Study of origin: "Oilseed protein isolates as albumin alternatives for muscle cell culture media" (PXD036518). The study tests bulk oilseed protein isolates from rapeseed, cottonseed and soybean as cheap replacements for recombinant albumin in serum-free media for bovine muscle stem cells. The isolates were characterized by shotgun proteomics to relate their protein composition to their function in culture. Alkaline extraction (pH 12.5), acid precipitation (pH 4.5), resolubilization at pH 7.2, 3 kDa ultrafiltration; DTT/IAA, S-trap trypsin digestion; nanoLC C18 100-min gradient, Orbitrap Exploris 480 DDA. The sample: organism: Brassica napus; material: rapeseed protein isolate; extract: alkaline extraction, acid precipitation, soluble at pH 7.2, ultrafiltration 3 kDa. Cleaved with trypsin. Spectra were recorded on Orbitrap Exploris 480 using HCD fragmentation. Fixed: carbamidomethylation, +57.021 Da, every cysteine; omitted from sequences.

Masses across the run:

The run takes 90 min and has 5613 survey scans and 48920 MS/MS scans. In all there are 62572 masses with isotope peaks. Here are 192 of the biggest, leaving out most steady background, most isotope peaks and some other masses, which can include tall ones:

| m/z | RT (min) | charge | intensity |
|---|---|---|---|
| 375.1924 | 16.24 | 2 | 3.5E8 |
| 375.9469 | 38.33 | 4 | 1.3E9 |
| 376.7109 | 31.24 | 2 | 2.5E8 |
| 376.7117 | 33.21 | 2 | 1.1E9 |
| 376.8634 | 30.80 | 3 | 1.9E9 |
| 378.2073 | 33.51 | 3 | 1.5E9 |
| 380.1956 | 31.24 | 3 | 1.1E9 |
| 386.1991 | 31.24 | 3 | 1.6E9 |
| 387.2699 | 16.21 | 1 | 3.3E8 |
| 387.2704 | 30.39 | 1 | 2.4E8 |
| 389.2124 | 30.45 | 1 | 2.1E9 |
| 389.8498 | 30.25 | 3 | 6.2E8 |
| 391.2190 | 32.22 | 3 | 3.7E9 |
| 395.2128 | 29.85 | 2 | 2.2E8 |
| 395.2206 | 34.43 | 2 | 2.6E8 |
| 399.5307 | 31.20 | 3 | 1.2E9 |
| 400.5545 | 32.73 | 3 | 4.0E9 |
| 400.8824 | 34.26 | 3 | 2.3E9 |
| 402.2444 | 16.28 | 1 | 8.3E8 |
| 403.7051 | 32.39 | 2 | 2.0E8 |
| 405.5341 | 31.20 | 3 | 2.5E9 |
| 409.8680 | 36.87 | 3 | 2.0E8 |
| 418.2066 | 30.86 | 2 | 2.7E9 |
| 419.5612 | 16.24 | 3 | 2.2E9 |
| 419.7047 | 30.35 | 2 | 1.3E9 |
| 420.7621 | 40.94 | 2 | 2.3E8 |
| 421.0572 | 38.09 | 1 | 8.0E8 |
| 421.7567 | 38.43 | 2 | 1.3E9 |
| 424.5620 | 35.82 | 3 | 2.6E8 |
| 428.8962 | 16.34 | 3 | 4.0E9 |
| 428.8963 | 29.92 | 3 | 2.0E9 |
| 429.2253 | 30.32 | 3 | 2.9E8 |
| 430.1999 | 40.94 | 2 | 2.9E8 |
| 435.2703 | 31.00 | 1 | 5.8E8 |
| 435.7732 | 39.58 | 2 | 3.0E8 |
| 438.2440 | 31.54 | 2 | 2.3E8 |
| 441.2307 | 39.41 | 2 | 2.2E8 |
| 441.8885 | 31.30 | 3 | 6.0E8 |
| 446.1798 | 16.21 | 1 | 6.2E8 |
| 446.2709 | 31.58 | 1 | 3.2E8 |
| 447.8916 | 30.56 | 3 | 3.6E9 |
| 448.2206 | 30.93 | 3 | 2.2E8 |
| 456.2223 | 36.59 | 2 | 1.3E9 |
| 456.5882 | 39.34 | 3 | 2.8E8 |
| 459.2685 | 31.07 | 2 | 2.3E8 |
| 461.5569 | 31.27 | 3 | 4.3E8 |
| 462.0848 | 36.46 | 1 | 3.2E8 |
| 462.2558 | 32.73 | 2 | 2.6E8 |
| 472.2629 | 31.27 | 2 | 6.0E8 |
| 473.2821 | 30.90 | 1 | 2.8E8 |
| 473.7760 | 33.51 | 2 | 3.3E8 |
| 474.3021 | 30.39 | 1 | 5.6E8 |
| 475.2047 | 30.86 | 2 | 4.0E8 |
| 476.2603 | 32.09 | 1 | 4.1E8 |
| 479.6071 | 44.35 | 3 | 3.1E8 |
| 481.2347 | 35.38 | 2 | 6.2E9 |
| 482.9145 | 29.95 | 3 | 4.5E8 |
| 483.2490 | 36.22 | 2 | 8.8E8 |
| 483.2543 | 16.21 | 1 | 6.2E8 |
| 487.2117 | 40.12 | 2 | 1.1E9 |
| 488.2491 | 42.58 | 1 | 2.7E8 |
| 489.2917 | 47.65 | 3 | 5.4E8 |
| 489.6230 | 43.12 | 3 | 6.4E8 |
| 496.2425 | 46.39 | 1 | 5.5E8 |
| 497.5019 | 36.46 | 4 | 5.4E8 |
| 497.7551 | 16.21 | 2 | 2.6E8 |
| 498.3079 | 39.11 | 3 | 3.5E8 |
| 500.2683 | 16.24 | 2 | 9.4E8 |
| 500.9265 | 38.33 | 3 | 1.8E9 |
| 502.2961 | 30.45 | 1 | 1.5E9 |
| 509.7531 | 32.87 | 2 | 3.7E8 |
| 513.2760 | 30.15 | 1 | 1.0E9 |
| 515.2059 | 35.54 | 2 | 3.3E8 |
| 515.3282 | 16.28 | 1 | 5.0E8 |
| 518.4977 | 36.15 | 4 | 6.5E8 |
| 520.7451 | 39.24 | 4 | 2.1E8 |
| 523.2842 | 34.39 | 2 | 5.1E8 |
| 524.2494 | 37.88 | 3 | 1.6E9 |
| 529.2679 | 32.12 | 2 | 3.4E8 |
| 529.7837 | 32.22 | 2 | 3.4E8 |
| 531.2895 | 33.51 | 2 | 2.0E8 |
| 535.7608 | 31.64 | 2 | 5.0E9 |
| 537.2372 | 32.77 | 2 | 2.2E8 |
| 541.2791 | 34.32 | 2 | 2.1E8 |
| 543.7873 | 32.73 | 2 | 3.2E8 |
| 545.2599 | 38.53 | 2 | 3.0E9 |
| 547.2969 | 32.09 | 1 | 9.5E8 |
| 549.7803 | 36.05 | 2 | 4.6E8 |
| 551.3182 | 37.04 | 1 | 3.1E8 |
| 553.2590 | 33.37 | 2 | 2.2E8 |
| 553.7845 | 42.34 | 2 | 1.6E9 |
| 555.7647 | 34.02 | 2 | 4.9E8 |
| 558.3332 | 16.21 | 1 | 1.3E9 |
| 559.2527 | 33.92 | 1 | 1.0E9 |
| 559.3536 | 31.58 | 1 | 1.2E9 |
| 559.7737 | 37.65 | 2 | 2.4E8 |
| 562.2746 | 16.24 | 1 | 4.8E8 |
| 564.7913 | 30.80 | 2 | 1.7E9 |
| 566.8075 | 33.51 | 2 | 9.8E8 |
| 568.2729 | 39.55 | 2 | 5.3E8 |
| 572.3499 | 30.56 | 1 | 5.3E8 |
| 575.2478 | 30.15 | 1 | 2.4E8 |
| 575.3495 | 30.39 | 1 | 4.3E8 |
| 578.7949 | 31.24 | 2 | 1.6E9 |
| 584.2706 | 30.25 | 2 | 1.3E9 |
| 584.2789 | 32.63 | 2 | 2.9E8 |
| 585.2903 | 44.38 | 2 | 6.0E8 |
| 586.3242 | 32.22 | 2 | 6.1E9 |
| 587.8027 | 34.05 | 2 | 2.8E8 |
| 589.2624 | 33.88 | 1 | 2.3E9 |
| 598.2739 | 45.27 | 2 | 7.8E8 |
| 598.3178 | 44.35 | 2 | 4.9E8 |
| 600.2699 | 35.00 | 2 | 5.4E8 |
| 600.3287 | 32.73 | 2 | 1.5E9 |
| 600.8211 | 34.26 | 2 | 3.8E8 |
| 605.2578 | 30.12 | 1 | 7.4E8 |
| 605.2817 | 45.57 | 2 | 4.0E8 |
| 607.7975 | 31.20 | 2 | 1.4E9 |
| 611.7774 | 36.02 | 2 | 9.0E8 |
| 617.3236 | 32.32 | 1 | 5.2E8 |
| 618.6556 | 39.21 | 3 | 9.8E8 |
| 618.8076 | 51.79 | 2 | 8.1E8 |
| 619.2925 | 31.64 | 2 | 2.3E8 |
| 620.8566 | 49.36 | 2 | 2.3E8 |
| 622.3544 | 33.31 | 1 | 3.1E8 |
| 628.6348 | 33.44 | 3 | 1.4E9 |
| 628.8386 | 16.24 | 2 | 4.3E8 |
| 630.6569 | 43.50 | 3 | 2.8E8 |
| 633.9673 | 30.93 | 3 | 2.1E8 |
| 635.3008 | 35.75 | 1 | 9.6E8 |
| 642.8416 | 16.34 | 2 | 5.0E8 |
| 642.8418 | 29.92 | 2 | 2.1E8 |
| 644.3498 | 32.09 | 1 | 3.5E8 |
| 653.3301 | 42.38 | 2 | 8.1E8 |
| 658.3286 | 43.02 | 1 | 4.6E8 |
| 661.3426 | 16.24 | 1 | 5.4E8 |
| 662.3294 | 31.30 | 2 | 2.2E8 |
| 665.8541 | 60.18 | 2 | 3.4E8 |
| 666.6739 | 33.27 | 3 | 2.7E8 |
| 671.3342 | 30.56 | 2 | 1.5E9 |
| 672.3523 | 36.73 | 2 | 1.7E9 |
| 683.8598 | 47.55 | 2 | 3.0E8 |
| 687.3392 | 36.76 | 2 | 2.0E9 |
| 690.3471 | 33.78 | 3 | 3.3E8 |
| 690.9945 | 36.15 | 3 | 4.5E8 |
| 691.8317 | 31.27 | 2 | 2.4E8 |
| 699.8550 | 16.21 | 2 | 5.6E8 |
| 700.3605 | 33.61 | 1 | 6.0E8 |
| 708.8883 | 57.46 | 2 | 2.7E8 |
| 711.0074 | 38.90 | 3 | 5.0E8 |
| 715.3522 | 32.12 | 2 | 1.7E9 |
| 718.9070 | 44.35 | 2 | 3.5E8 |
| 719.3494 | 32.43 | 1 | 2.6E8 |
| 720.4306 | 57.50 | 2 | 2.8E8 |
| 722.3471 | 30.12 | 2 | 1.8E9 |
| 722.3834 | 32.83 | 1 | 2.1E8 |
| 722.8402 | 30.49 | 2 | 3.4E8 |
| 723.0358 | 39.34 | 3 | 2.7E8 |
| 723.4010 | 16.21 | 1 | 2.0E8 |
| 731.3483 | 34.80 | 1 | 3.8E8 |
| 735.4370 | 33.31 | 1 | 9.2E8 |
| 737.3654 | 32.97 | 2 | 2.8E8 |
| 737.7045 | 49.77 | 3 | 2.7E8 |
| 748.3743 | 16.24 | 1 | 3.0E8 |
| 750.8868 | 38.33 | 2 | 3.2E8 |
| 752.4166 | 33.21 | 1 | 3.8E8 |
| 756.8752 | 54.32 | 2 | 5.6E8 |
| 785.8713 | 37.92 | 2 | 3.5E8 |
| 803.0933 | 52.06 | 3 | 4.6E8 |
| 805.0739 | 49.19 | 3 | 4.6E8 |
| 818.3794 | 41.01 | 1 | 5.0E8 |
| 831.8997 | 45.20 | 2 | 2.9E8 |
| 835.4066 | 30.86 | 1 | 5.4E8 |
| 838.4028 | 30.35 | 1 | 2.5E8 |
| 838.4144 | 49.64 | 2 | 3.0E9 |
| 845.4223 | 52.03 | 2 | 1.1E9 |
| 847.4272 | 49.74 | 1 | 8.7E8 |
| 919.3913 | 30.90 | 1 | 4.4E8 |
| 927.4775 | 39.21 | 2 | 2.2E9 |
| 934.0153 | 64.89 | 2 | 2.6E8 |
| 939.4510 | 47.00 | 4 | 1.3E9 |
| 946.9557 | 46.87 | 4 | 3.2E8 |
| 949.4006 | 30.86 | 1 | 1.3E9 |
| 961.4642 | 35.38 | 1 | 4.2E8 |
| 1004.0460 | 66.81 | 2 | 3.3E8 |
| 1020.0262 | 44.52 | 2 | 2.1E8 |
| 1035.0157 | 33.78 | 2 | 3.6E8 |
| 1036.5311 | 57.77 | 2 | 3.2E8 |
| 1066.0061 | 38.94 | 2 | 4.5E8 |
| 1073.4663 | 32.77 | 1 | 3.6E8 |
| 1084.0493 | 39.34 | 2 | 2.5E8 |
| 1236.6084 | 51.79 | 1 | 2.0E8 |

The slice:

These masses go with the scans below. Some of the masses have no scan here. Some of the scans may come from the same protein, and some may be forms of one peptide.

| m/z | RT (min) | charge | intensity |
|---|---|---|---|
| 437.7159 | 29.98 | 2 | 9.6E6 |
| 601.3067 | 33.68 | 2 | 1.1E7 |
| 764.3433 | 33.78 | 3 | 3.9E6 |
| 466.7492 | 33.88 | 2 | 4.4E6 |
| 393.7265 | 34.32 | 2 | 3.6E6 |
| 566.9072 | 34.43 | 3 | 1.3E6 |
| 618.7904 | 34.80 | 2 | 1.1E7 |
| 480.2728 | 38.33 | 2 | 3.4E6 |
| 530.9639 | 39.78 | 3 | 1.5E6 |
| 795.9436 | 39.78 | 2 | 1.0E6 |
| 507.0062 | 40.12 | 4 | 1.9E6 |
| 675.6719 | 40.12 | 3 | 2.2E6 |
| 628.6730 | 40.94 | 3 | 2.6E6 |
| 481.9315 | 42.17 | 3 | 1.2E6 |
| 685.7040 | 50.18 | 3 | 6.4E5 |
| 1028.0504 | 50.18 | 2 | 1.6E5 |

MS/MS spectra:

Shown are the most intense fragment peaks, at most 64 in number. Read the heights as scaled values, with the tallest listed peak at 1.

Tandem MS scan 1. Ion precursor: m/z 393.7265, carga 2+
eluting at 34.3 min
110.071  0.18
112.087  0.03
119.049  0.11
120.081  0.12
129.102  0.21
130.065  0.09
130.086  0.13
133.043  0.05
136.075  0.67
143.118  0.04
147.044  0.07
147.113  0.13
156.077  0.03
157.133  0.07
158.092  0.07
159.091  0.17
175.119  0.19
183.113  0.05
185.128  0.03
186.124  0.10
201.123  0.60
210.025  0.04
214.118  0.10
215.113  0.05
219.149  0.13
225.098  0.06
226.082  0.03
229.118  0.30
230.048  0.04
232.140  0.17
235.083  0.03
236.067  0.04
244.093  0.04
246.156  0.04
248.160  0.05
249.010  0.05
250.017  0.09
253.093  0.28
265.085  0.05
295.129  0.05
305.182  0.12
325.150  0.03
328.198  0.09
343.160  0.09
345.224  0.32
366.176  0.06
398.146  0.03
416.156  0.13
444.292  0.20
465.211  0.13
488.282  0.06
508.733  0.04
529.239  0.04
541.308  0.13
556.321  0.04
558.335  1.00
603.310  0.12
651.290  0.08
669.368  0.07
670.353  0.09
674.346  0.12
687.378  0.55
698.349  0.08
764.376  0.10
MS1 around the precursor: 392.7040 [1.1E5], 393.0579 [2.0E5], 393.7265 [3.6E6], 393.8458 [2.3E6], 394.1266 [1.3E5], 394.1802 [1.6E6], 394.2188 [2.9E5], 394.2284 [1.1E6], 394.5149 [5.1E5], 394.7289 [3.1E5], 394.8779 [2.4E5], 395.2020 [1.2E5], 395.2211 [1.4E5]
Peptide matches:
1. VENVLGR: near certain, 99%
Source protein: Low-temperature-induced 65 kDa protein (HID58_009440, A0ABQ8DSM5)
What each peak is: 558.335: y5; 201.123: a2; 687.378: y6; 345.224: y3; 229.118: b2; 444.292: y4; 175.119: y1; 232.140: y2; 541.308: y5-NH3; 214.118: internal-NV; 186.124: internal-NV-CO; 328.198: y3-NH3; 670.353: y6-NH3; 343.160: b3; 158.092: y1-NH3; 669.368: y6-H2O; 215.113: y2-NH3; 244.093: internal-EN; 325.150: b3-H2O; 112.087: immonium R-NH3; 226.082: internal-EN-H2O

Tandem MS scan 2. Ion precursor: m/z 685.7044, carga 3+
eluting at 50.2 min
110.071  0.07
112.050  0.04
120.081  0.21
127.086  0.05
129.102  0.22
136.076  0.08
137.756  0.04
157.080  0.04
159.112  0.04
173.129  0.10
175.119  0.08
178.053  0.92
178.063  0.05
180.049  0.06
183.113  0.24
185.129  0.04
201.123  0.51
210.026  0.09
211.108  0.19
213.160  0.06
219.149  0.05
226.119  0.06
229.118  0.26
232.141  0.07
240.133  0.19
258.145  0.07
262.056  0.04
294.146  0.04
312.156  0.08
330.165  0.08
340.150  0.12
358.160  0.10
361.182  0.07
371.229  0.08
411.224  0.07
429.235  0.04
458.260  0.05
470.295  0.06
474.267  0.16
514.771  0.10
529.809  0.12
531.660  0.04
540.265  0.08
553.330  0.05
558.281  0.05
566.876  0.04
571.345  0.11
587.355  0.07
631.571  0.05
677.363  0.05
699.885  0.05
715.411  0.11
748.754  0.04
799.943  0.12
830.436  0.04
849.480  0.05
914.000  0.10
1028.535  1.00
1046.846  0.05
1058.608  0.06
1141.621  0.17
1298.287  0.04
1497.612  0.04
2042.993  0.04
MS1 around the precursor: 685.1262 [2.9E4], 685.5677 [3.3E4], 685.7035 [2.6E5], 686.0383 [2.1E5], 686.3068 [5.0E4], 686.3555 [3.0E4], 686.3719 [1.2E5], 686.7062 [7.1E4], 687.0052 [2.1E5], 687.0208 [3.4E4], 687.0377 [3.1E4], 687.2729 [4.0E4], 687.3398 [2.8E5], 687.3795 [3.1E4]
Peptide matches:
1. EVEVTVEKIPTDQILEGR: near certain, 99%
Source protein: Low-temperature-induced 65 kDa protein (HID58_009440, A0ABQ8DSM5)
What each peak is: 1028.535: y9; 201.123: a2; 229.118: b2; 240.133: internal-EK-H2O; 211.108: b2-H2O; 1141.621: y10; 474.267: y4; 340.150: b3-H2O; 799.943: y14^2; 715.411: y6; 514.771: y9^2; 358.160: b3; 914.000: y16^2; 330.165: a3; 371.229: internal-EKI; 540.265: b5-H2O; 175.119: y1; 232.141: y2; 361.182: y3; 587.355: y5; 258.145: internal-EK; 470.295: internal-VEKI; 558.281: b5; 849.480: y15^2; 699.885: y12^2; 458.260: internal-TVEK; 429.235: internal-VEVT; 830.436: y7

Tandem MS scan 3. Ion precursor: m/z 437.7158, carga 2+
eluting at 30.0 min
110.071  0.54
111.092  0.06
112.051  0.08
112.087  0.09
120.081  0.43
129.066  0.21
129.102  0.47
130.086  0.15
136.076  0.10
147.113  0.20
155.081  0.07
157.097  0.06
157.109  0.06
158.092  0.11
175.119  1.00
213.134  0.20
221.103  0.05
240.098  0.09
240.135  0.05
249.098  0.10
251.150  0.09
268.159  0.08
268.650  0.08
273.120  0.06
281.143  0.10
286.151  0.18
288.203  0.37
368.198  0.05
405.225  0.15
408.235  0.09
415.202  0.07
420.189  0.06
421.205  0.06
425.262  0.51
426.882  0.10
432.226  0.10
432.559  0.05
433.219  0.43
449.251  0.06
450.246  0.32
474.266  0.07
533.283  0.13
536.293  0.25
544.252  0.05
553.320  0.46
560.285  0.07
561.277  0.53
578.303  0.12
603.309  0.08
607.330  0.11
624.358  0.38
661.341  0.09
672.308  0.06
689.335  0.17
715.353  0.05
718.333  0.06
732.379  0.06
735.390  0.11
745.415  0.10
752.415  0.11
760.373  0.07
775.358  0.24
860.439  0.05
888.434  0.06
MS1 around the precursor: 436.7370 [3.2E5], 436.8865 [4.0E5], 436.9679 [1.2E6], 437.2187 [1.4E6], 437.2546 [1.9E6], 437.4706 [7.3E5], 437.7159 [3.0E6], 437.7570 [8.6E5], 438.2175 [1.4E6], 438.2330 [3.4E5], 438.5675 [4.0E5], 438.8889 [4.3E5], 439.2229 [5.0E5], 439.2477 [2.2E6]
Peptide matches:
1. VGDETTPR: very likely, 90%
2. VGDGLEER: long shot, 5%
Source protein: Low-temperature-induced 65 kDa protein (HID58_009440, A0ABQ8DSM5)
What each peak is, assuming the first: 175.119: y1; 129.102: a2; 775.358: y7; 158.092: y1-NH3; 112.087: immonium R-NH3; 603.309: y5; 474.266: y4; 718.333: y6; 157.097: b2; 157.109: y1-H2O

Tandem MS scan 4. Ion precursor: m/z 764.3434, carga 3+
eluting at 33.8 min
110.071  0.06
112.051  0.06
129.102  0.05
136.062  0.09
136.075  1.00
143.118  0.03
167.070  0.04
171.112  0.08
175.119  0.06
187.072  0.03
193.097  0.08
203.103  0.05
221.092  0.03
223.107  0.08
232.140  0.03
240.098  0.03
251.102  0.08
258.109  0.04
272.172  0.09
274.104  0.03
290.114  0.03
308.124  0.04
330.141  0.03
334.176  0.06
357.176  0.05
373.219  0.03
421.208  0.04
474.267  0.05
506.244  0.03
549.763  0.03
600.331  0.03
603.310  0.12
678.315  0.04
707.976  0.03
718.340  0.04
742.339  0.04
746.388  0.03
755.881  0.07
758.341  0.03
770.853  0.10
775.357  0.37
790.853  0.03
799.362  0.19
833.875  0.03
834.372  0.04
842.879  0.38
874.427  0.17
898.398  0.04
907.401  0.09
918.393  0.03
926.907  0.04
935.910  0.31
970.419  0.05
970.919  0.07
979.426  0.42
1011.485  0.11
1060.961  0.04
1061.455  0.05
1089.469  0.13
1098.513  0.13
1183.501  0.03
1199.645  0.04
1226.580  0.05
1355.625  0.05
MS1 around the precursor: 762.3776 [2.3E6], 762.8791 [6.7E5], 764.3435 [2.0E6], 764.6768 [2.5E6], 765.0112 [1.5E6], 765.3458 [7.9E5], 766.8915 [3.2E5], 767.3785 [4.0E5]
Relative to scan 3, the neutral mass is about 1416.59 Da heavier. Recurring here: scan 3's y1, y4, y5, y6 and y7.
Peptide matches:
1. LGYSGESGGQEQSHVGDETTPR: near certain, 99%
Source protein: Low-temperature-induced 65 kDa protein (HID58_009440, A0ABQ8DSM5)
What each peak is: 136.075: immonium Y; 979.426: y19^2; 842.879: y16^2; 775.357: y7; 935.910: y18^2; 799.362: y15^2; 874.427: y8; 1098.513: y10; 1089.469: y21^2; 603.310: y5; 1011.485: y9; 770.853: y14^2; 907.401: y17^2; 272.172: y2; 251.102: internal-YS; 171.112: b2; 193.097: internal-GY-CO; 223.107: internal-YS-CO; 970.919: y19-NH3^2; 334.176: b3; 110.071: immonium H; 175.119: y1; 1061.455: y20^2 isotope; 1226.580: y11; 970.419: y19-H2O^2; 203.103: internal-TT; 474.267: y4; 1355.625: y12; 308.124: internal-GYS; 678.315: y12^2; 258.109: internal-QE; 834.372: y16-NH3^2; 742.339: y13^2; 421.208: b4; 718.340: y6; 926.907: y18-H2O^2; 1060.961: y20^2; 898.398: y17-H2O^2; 221.092: internal-GY; 274.104: internal-SGE; 758.341: p-H2O^3; 240.098: internal-QE-H2O; 373.219: y3; 290.114: internal-GYS-H2O; 187.072: internal-GE; 549.763: y10^2; 918.393: b10-H2O; 833.875: y16-H2O^2; 506.244: y9^2; 143.118: a2; 790.853: y15-NH3^2; 330.141: internal-SGGQ

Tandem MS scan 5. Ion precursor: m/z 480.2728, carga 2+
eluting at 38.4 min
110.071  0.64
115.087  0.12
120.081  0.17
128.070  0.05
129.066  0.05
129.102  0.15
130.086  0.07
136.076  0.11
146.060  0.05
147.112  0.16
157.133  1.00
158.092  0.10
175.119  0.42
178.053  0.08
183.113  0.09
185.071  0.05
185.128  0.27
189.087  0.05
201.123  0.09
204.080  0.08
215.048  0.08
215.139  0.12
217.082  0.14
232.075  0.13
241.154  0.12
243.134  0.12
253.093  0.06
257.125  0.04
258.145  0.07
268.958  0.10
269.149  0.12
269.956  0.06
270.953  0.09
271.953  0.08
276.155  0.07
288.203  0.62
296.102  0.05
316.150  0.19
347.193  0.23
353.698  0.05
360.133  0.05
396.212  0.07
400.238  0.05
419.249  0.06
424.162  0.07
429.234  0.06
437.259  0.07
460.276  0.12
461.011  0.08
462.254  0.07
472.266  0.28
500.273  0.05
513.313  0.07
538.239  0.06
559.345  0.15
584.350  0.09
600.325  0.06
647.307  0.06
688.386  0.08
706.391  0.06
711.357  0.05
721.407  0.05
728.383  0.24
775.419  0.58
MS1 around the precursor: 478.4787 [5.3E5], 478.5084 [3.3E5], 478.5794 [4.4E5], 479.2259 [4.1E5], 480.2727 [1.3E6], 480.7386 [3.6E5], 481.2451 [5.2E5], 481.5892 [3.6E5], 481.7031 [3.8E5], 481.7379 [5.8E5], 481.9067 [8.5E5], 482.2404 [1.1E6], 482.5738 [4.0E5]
Peptide matches:
1. ALSEVIAEK: near certain, 99%
Source protein: Low-temperature-induced 65 kDa protein (HID58_009440, A0ABQ8DSM5)
What each peak is: 157.133: a2; 775.419: y7; 185.128: b2; 347.193: y3; 316.150: internal-SEV; 147.112: y1; 129.102: y1-H2O; 559.345: y5; 460.276: y4; 688.386: y6; 130.086: y1-NH3; 276.155: y2; 258.145: y2-H2O; 429.234: internal-LSEV; 500.273: b5

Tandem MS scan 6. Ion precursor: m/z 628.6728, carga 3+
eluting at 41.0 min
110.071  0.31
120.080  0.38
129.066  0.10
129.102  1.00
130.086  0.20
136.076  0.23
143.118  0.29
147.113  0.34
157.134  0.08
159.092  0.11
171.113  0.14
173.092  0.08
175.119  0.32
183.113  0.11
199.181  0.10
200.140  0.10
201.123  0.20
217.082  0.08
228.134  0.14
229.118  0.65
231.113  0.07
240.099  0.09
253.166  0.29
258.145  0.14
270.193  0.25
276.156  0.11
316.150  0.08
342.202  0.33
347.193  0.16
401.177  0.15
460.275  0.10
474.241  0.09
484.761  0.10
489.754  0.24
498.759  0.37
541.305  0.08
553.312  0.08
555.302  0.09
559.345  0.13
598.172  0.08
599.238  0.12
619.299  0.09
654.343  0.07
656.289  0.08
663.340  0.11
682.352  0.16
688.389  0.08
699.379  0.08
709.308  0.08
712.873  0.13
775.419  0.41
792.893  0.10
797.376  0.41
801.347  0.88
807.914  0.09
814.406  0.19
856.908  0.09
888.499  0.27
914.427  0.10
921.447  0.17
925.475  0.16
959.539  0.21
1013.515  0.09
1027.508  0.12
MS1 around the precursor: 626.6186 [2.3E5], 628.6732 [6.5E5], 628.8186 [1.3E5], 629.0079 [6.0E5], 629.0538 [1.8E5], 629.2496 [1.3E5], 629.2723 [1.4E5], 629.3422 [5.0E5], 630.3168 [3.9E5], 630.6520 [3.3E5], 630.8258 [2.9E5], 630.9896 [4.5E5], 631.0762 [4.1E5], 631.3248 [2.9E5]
Compared with scan 5, this peptide measures about 924.47 Da heavier. Shared peaks include that scan's y1, y2, y3, y4, y5, y6 and y7.
Peptide matches:
1. LRPGEEDKALSEVIAEK: near certain, 99%
Source protein: Low-temperature-induced 65 kDa protein (HID58_009440, A0ABQ8DSM5)
What each peak is: 129.102: y1-H2O; 229.118: internal-EV; 797.376: b7; 775.419: y7; 498.759: b9^2; 147.113: y1; 342.202: internal-EVI; 175.119: b3-H2O^2; 253.166: b2-NH3; 888.499: y8; 270.193: b2; 489.754: b9-H2O^2; 959.539: y9; 130.086: y1-NH3; 201.123: internal-LS; 682.352: b6; 347.193: y3; 925.475: b8; 258.145: y2-H2O; 712.873: b13^2; 559.345: y5; 663.340: b12^2; 183.113: internal-LS-H2O; 276.156: y2; 460.275: y4; 200.140: internal-KA; 555.302: b10^2; 807.914: y15^2; 316.150: internal-SEV; 688.389: y6; 656.289: internal-PGEEDK; 553.312: b5; 217.082: internal-SE

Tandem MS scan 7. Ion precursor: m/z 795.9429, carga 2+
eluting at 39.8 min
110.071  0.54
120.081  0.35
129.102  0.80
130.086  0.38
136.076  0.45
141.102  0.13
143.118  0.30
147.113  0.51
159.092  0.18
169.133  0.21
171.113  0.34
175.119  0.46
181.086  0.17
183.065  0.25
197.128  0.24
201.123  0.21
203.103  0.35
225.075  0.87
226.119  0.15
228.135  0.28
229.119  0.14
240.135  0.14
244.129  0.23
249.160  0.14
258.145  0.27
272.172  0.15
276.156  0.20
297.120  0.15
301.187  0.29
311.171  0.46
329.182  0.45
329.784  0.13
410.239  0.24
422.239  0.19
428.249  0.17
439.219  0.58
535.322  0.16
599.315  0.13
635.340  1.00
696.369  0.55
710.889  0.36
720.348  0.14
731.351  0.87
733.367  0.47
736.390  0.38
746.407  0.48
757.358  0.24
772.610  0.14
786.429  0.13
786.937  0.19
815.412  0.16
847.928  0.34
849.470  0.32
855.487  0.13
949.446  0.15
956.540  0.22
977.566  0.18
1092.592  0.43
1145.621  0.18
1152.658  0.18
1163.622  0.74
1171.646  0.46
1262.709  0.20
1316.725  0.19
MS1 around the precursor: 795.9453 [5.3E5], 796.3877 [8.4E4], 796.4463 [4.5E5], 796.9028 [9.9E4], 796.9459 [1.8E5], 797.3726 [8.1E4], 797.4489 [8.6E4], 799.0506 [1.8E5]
Peptide matches:
1. VAGTVADKLTPVYEK: near certain, 99%
Source protein: Low-temperature-induced 65 kDa protein (HID58_009440, A0ABQ8DSM5)
What each peak is: 635.340: y5; 129.102: y1-H2O; 1163.622: y10; 439.219: y3; 147.113: y1; 746.407: y14^2; 311.171: b4-H2O; 136.076: immonium Y; 329.182: b4; 1092.592: y9; 130.086: y1-NH3; 736.390: y6; 710.889: y13^2; 171.113: b2; 849.470: y7; 143.118: a2; 301.187: a4; 228.135: b3; 258.145: y2-H2O; 410.239: b5-H2O; 197.128: internal-PV; 244.129: internal-DK; 956.540: b10; 169.133: internal-PV-CO; 201.123: internal-TV; 1262.709: y11; 276.156: y2; 786.937: p-H2O^2; 977.566: y8; 1145.621: y10-H2O; 1152.658: b12; 428.249: b5; 855.487: b9

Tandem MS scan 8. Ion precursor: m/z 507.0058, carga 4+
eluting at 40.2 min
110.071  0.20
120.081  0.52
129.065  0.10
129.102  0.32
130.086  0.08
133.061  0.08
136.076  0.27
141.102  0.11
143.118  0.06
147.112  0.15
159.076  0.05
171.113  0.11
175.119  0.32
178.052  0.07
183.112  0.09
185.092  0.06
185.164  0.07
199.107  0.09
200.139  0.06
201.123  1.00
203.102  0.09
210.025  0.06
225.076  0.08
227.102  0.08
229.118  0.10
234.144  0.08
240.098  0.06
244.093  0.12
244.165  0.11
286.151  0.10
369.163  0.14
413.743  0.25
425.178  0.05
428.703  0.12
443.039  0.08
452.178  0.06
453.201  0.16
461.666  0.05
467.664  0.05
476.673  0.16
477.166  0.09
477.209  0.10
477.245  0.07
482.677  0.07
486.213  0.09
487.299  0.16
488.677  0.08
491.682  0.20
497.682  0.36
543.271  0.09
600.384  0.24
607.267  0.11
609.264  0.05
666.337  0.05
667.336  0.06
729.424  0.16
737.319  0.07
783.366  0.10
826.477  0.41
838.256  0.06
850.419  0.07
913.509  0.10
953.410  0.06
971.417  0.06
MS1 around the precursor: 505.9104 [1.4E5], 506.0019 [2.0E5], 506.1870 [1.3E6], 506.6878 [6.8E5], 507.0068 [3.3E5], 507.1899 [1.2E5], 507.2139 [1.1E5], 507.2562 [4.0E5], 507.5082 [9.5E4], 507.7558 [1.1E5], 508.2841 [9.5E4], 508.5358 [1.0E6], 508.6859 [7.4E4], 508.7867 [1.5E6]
Peptide matches:
1. DLPTGTHDQFSPELSRPK: near certain, 99%
Source protein: Low-temperature-induced 65 kDa protein (HID58_009440, A0ABQ8DSM5)
What each peak is: 201.123: a2; 120.081: immonium F; 826.477: y7; 129.102: y1-H2O; 413.743: y7^2; 600.384: y5; 110.071: immonium H; 729.424: y6; 487.299: y4; 147.112: y1; 244.093: internal-DQ; 244.165: y2; 171.113: internal-PT-CO; 229.118: b2; 913.509: y8; 199.107: internal-PT; 227.102: internal-PE; 130.086: y1-NH3; 850.419: y15^2; 185.092: internal-SP; 609.264: internal-PTGTHD; 159.076: internal-TG

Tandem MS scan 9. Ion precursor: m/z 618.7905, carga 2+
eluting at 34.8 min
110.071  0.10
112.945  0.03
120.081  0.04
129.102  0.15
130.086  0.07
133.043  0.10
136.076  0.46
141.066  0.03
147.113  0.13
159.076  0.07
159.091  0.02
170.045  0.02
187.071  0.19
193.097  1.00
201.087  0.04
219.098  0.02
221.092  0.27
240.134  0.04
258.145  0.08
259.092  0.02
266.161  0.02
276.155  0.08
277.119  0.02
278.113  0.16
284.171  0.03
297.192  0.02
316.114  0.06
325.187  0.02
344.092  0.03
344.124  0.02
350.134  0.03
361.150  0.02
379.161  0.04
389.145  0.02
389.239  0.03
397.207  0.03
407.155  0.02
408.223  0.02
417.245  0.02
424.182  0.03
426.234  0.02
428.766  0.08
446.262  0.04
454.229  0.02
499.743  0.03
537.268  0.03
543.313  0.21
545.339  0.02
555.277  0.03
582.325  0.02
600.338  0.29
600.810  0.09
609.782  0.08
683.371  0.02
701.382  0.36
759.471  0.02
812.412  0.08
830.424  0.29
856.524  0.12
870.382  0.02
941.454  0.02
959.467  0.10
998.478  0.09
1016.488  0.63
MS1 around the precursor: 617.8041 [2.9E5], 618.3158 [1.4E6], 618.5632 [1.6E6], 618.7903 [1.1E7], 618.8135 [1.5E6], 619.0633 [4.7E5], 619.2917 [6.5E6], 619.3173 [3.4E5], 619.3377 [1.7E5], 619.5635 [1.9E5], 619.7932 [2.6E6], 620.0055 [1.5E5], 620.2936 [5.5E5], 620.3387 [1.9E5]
Peptide matches:
1. GYGEETGPGLEK: near certain, 99%
Source protein: Low-temperature-induced 65 kDa protein (HID58_009440, A0ABQ8DSM5)
What each peak is: 193.097: a2; 1016.488: y10; 136.076: immonium Y; 701.382: y7; 600.338: y6; 830.424: y8; 221.092: b2; 543.313: y5; 187.071: internal-GE; 278.113: b3; 129.102: y1-H2O; 147.113: y1; 959.467: y9; 998.478: y10-H2O; 812.412: y8-H2O; 258.145: y2-H2O; 276.155: y2; 609.782: p-H2O^2; 159.076: internal-TG; 130.086: y1-NH3; 316.114: internal-GEE; 379.161: a4; 446.262: y4; 389.239: y3; 397.207: internal-PGLE; 350.134: internal-YGE; 499.743: y10-H2O^2; 141.066: internal-TG-H2O; 389.145: b4-H2O; 941.454: y9-H2O; 407.155: b4; 683.371: y7-H2O; 259.092: internal-EE; 325.187: internal-GPGL; 582.325: y6-H2O

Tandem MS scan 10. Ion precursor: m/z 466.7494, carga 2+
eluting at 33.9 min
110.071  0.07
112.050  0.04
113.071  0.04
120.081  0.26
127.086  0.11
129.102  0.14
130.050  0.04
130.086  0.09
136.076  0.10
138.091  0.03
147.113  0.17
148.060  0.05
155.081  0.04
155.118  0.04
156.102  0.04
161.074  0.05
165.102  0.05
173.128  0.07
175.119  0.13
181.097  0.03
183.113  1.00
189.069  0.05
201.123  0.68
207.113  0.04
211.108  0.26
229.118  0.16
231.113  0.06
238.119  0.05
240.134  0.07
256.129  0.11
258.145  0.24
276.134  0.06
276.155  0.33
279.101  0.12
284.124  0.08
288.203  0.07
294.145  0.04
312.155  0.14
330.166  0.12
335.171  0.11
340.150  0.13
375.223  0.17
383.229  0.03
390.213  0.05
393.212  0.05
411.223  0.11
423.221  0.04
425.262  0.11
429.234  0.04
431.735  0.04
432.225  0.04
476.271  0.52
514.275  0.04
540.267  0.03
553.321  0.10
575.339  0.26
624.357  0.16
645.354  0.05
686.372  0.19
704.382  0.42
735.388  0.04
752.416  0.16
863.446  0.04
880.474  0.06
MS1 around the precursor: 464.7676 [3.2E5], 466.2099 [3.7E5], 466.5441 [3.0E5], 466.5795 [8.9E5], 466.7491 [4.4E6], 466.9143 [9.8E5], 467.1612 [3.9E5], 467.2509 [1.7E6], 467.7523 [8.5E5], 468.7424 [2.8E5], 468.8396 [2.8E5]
Peptide matches:
1. EVEVTVEK: near certain, 99%
Source protein: Low-temperature-induced 65 kDa protein (HID58_009440, A0ABQ8DSM5)
What each peak is: 201.123: a2; 476.271: y4; 704.382: y6; 276.155: y2; 575.339: y5; 211.108: b2-H2O; 258.145: y2-H2O; 686.372: y6-H2O; 147.113: y1; 375.223: y3; 229.118: b2; 129.102: y1-H2O; 340.150: b3-H2O; 330.166: a3; 130.086: y1-NH3; 429.234: internal-VEVT; 540.267: b5-H2O

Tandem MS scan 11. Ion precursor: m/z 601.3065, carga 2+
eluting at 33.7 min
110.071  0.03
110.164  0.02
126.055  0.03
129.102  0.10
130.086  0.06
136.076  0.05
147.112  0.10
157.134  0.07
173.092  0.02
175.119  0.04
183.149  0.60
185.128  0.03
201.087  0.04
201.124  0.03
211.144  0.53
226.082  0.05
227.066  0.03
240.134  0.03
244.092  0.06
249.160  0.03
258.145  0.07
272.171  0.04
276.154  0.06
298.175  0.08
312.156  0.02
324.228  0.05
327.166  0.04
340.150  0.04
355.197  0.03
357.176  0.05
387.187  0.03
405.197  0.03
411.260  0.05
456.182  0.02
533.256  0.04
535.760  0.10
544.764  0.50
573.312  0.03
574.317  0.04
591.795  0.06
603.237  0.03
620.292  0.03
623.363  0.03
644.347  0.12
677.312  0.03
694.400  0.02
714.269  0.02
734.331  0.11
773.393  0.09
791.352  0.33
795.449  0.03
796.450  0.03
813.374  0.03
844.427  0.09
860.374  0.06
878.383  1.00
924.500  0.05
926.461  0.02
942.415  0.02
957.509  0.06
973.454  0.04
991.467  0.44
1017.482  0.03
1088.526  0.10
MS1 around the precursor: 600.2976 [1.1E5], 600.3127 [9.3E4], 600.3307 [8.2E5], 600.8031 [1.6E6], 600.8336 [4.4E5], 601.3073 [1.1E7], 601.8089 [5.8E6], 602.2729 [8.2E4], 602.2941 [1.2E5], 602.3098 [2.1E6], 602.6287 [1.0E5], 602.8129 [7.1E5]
Peptide matches:
1. LPLSGGGSGAEEK: near certain, 99%
Source protein: Low-temperature-induced 65 kDa protein (HID58_009440, A0ABQ8DSM5)
What each peak is: 878.383: y10; 183.149: a2; 211.144: b2; 544.764: y12^2; 991.467: y11; 791.352: y9; 734.331: y8; 1088.526: y12; 147.112: y1; 535.760: y12-H2O^2; 129.102: y1-H2O; 298.175: internal-PLS; 258.145: y2-H2O; 860.374: y10-H2O; 130.086: y1-NH3; 276.154: y2; 411.260: b4; 324.228: b3; 533.256: y5; 973.454: y11-H2O; 201.087: internal-AE; 387.187: y3-H2O; 405.197: y3; 677.312: y7; 620.292: y6; 201.124: internal-LS; 355.197: internal-PLSG; 173.092: internal-AE-CO; 926.461: b11

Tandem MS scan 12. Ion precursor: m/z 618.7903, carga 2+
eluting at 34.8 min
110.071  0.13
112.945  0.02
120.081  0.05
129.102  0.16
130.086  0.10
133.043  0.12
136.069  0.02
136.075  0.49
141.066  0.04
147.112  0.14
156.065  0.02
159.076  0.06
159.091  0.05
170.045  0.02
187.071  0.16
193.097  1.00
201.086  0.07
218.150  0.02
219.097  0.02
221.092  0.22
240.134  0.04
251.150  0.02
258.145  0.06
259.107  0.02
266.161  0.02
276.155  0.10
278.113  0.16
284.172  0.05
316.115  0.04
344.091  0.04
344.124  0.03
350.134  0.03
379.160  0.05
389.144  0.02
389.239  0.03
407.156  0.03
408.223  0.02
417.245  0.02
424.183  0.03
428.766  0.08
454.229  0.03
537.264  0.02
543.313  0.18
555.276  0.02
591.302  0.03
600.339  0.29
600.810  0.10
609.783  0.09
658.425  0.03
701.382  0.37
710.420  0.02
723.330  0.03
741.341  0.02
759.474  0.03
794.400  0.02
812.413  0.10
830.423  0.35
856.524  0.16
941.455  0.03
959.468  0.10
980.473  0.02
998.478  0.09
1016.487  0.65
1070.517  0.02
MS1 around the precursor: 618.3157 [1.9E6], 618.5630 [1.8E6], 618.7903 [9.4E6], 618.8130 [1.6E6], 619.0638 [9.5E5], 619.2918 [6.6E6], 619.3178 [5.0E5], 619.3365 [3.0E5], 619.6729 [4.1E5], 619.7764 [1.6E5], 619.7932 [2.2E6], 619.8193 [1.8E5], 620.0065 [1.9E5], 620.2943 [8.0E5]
The same precursor as scan 9 and at about the same time. Shared peaks include scan 9's y2, y3, y5, y6, y7, y8, y9 and y10.
Peptide matches:
1. GYGEETGPGLEK: near certain, 99%
Source protein: Low-temperature-induced 65 kDa protein (HID58_009440, A0ABQ8DSM5)
What each peak is: 193.097: a2; 1016.487: y10; 136.075: immonium Y; 701.382: y7; 830.423: y8; 600.339: y6; 221.092: b2; 543.313: y5; 129.102: y1-H2O; 278.113: b3; 187.071: internal-GE; 147.112: y1; 812.413: y8-H2O; 130.086: y1-NH3; 959.468: y9; 276.155: y2; 998.478: y10-H2O; 609.783: p-H2O^2; 258.145: y2-H2O; 159.076: internal-TG; 379.160: a4; 316.115: internal-GEE; 141.066: internal-TG-H2O; 941.455: y9-H2O; 389.239: y3; 350.134: internal-YGE; 407.156: b4; 389.144: b4-H2O

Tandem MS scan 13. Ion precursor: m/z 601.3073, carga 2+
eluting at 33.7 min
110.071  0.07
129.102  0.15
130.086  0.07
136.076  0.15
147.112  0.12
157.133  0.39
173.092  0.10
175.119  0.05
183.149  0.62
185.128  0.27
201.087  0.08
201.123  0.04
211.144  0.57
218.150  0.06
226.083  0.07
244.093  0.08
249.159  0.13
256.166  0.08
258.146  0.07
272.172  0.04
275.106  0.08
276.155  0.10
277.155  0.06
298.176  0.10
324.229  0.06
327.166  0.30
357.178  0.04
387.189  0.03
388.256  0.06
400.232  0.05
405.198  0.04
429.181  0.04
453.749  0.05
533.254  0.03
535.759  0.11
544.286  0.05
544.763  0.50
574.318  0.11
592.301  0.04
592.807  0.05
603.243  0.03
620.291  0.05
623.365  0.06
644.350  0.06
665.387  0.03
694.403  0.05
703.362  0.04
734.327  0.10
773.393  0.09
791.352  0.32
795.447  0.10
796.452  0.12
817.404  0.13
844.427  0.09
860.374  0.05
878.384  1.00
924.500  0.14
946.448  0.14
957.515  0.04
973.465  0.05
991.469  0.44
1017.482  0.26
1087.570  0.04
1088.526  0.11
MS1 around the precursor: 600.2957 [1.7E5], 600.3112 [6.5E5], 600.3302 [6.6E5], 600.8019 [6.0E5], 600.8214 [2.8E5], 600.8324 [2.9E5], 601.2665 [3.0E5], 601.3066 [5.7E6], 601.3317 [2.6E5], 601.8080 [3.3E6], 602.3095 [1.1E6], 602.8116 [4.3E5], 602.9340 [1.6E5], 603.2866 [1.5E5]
Same precursor as scan 11 and at about the same time. Recurring here: scan 11's y5, y6, y8, y9, y10, y11, y12 and y12^2.
Peptide matches:
1. LPLSGGGSGAEEK: near certain, 99%
Source protein: Low-temperature-induced 65 kDa protein (HID58_009440, A0ABQ8DSM5)
What each peak is: 878.384: y10; 183.149: a2; 211.144: b2; 544.763: y12^2; 991.469: y11; 791.352: y9; 129.102: y1-H2O; 147.112: y1; 535.759: y12-H2O^2; 1088.526: y12; 298.176: internal-PLS; 276.155: y2; 734.327: y8; 173.092: internal-AE-CO; 201.087: internal-AE; 258.146: y2-H2O; 130.086: y1-NH3; 324.229: b3; 592.807: p-H2O^2 isotope; 620.291: y6; 973.465: y11-H2O; 860.374: y10-H2O; 405.198: y3; 592.301: p-H2O^2; 201.123: internal-LS; 387.189: y3-H2O; 533.254: y5

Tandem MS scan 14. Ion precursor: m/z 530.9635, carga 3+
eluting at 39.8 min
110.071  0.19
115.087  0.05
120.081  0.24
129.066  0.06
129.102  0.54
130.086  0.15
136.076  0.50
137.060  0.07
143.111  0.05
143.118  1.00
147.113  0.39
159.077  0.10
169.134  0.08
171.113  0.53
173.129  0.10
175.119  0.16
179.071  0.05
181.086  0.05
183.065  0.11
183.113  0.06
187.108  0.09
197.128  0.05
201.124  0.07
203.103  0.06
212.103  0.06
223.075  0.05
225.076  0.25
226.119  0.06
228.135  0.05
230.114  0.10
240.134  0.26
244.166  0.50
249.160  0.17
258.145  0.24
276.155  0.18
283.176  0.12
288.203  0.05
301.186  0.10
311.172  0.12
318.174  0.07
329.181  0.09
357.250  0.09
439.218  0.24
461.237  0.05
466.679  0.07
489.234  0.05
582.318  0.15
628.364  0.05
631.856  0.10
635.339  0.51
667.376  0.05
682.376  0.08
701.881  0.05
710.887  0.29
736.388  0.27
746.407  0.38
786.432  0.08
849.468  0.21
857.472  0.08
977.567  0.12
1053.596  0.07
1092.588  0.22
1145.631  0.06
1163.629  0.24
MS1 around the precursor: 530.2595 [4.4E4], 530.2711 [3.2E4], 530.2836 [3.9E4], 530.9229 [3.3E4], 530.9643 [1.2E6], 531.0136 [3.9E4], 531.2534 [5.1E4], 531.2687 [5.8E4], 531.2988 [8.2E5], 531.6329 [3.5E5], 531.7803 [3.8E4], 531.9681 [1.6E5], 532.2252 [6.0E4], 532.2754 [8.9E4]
The same neutral mass as scan 7, in a different charge state and at about the same time. Recurring here: scan 7's y5, y6, y7, y8, y9, y10, y13^2 and y14^2.
Peptide matches:
1. VAGTVADKLTPVYEK: near certain, 99%
Source protein: Low-temperature-induced 65 kDa protein (HID58_009440, A0ABQ8DSM5)
What each peak is: 143.118: a2; 129.102: y1-H2O; 171.113: b2; 635.339: y5; 136.076: immonium Y; 147.113: y1; 746.407: y14^2; 710.887: y13^2; 736.388: y6; 1163.629: y10; 439.218: y3; 258.145: y2-H2O; 1092.588: y9; 849.468: y7; 276.155: y2; 582.318: y10^2; 130.086: y1-NH3; 977.567: y8; 311.172: b4-H2O; 301.186: a4; 230.114: internal-AGT; 631.856: y11^2; 159.077: internal-GT; 173.129: internal-TV-CO; 329.181: b4; 682.376: y12^2; 169.134: internal-PV-CO; 318.174: y5^2; 201.124: internal-TV; 1053.596: b11; 183.113: internal-TV-H2O; 212.103: internal-AGT-H2O; 129.066: internal-AG; 197.128: internal-PV; 701.881: y13-H2O^2; 228.135: b3; 489.234: internal-PVYE; 461.237: internal-TPVY

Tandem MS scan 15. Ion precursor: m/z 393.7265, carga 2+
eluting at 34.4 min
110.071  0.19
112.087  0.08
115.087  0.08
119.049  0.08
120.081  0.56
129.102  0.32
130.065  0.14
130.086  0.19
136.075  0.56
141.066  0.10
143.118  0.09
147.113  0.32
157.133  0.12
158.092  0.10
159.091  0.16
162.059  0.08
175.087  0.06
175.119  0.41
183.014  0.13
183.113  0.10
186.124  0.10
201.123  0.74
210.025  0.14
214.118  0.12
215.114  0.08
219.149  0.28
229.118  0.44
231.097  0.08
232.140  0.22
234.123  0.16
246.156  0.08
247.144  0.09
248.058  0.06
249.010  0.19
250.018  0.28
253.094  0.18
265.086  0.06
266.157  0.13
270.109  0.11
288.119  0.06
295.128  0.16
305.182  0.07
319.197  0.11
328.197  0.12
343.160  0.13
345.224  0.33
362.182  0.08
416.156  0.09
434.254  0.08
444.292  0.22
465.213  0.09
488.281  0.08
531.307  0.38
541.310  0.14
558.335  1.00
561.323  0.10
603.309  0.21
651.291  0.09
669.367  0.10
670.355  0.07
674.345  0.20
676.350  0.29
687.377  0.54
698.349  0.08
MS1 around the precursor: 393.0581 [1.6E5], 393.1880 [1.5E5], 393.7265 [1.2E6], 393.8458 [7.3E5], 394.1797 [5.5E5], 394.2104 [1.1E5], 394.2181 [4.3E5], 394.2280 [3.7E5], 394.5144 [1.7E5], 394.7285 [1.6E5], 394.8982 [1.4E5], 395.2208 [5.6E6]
Same precursor as scan 1 and at about the same time. The peaks in common include that scan's b2, b3, y1, y2, y3, y4, y5 and y6.
Peptide matches:
1. VENVLGR: very likely, 95%
Source protein: Low-temperature-induced 65 kDa protein (HID58_009440, A0ABQ8DSM5)
What each peak is: 558.335: y5; 201.123: a2; 687.377: y6; 229.118: b2; 175.119: y1; 345.224: y3; 232.140: y2; 444.292: y4; 541.310: y5-NH3; 343.160: b3; 328.197: y3-NH3; 158.092: y1-NH3; 669.367: y6-H2O; 112.087: immonium R-NH3; 215.114: y2-NH3; 670.355: y6-NH3

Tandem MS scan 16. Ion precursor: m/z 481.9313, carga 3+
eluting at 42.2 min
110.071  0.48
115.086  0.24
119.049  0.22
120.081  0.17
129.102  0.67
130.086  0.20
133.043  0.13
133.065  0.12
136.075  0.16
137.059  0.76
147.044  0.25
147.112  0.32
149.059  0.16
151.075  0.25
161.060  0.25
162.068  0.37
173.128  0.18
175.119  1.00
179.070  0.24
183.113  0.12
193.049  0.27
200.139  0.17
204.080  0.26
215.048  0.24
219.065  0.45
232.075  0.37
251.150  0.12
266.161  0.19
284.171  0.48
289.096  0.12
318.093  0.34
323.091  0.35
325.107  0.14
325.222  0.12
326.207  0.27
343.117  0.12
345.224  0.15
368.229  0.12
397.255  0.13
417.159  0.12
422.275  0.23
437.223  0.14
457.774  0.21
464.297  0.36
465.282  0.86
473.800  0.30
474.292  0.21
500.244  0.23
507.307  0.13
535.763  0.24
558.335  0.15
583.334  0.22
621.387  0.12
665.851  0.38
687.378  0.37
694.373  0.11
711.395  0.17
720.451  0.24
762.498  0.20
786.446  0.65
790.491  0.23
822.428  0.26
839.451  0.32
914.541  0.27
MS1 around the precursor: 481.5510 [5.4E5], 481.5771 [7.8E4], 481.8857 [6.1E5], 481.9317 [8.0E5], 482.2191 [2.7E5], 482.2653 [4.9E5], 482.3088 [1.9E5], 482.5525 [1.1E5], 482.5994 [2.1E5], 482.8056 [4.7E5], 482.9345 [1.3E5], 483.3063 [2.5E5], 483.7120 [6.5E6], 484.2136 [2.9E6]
Relative to scan 1, this peptide measures about 657.33 Da heavier. The peaks in common include that scan's y1, y3, y5 and y6.
Peptide matches:
1. ISDDVKVENVLGR: near certain, 99%
Source protein: Low-temperature-induced 65 kDa protein (HID58_009440, A0ABQ8DSM5)
What each peak is: 175.119: y1; 786.446: y7; 665.851: y12^2; 687.378: y6; 318.093: internal-SDD; 914.541: y8; 457.774: y8^2; 173.128: a2; 345.224: y3; 558.335: y5; 507.307: y9^2; 183.113: b2-H2O; 417.159: internal-SDDV

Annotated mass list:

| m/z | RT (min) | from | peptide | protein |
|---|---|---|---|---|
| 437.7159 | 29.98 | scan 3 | VGDETTPR | Low-temperature-induced 65 kDa protein (A0ABQ8DSM5) |
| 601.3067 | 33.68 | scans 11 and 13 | LPLSGGGSGAEEK | Low-temperature-induced 65 kDa protein (A0ABQ8DSM5) |
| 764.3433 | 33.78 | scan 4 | LGYSGESGGQEQSHVGDETTPR | Low-temperature-induced 65 kDa protein (A0ABQ8DSM5) |
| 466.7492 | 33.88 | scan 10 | EVEVTVEK | Low-temperature-induced 65 kDa protein (A0ABQ8DSM5) |
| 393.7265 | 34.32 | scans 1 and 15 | VENVLGR | Low-temperature-induced 65 kDa protein (A0ABQ8DSM5) |
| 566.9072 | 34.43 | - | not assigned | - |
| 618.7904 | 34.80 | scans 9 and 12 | GYGEETGPGLEK | Low-temperature-induced 65 kDa protein (A0ABQ8DSM5) |
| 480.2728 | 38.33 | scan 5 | ALSEVIAEK | Low-temperature-induced 65 kDa protein (A0ABQ8DSM5) |
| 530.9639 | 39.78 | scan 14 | VAGTVADKLTPVYEK | Low-temperature-induced 65 kDa protein (A0ABQ8DSM5) |
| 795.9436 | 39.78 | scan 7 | VAGTVADKLTPVYEK | Low-temperature-induced 65 kDa protein (A0ABQ8DSM5) |
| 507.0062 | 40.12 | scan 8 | DLPTGTHDQFSPELSRPK | Low-temperature-induced 65 kDa protein (A0ABQ8DSM5) |
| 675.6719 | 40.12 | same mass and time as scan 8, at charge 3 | DLPTGTHDQFSPELSRPK | Low-temperature-induced 65 kDa protein (A0ABQ8DSM5) |
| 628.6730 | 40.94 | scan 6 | LRPGEEDKALSEVIAEK | Low-temperature-induced 65 kDa protein (A0ABQ8DSM5) |
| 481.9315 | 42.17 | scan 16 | ISDDVKVENVLGR | Low-temperature-induced 65 kDa protein (A0ABQ8DSM5) |
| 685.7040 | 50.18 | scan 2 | EVEVTVEKIPTDQILEGR | Low-temperature-induced 65 kDa protein (A0ABQ8DSM5) |
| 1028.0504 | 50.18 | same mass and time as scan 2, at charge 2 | EVEVTVEKIPTDQILEGR | Low-temperature-induced 65 kDa protein (A0ABQ8DSM5) |

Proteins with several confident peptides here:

- Scans 1, 2, 3, 4, 5, 6, 7, 8, 9, 10, 11, 12, 13, 14, 15 and 16: 12 peptides of Low-temperature-induced 65 kDa protein (HID58_009440, A0ABQ8DSM5). These scans cover residues 375-386, 391-421, 463-484, 493-507, 519-531, 549-565 and 580-597 of its 678 residues.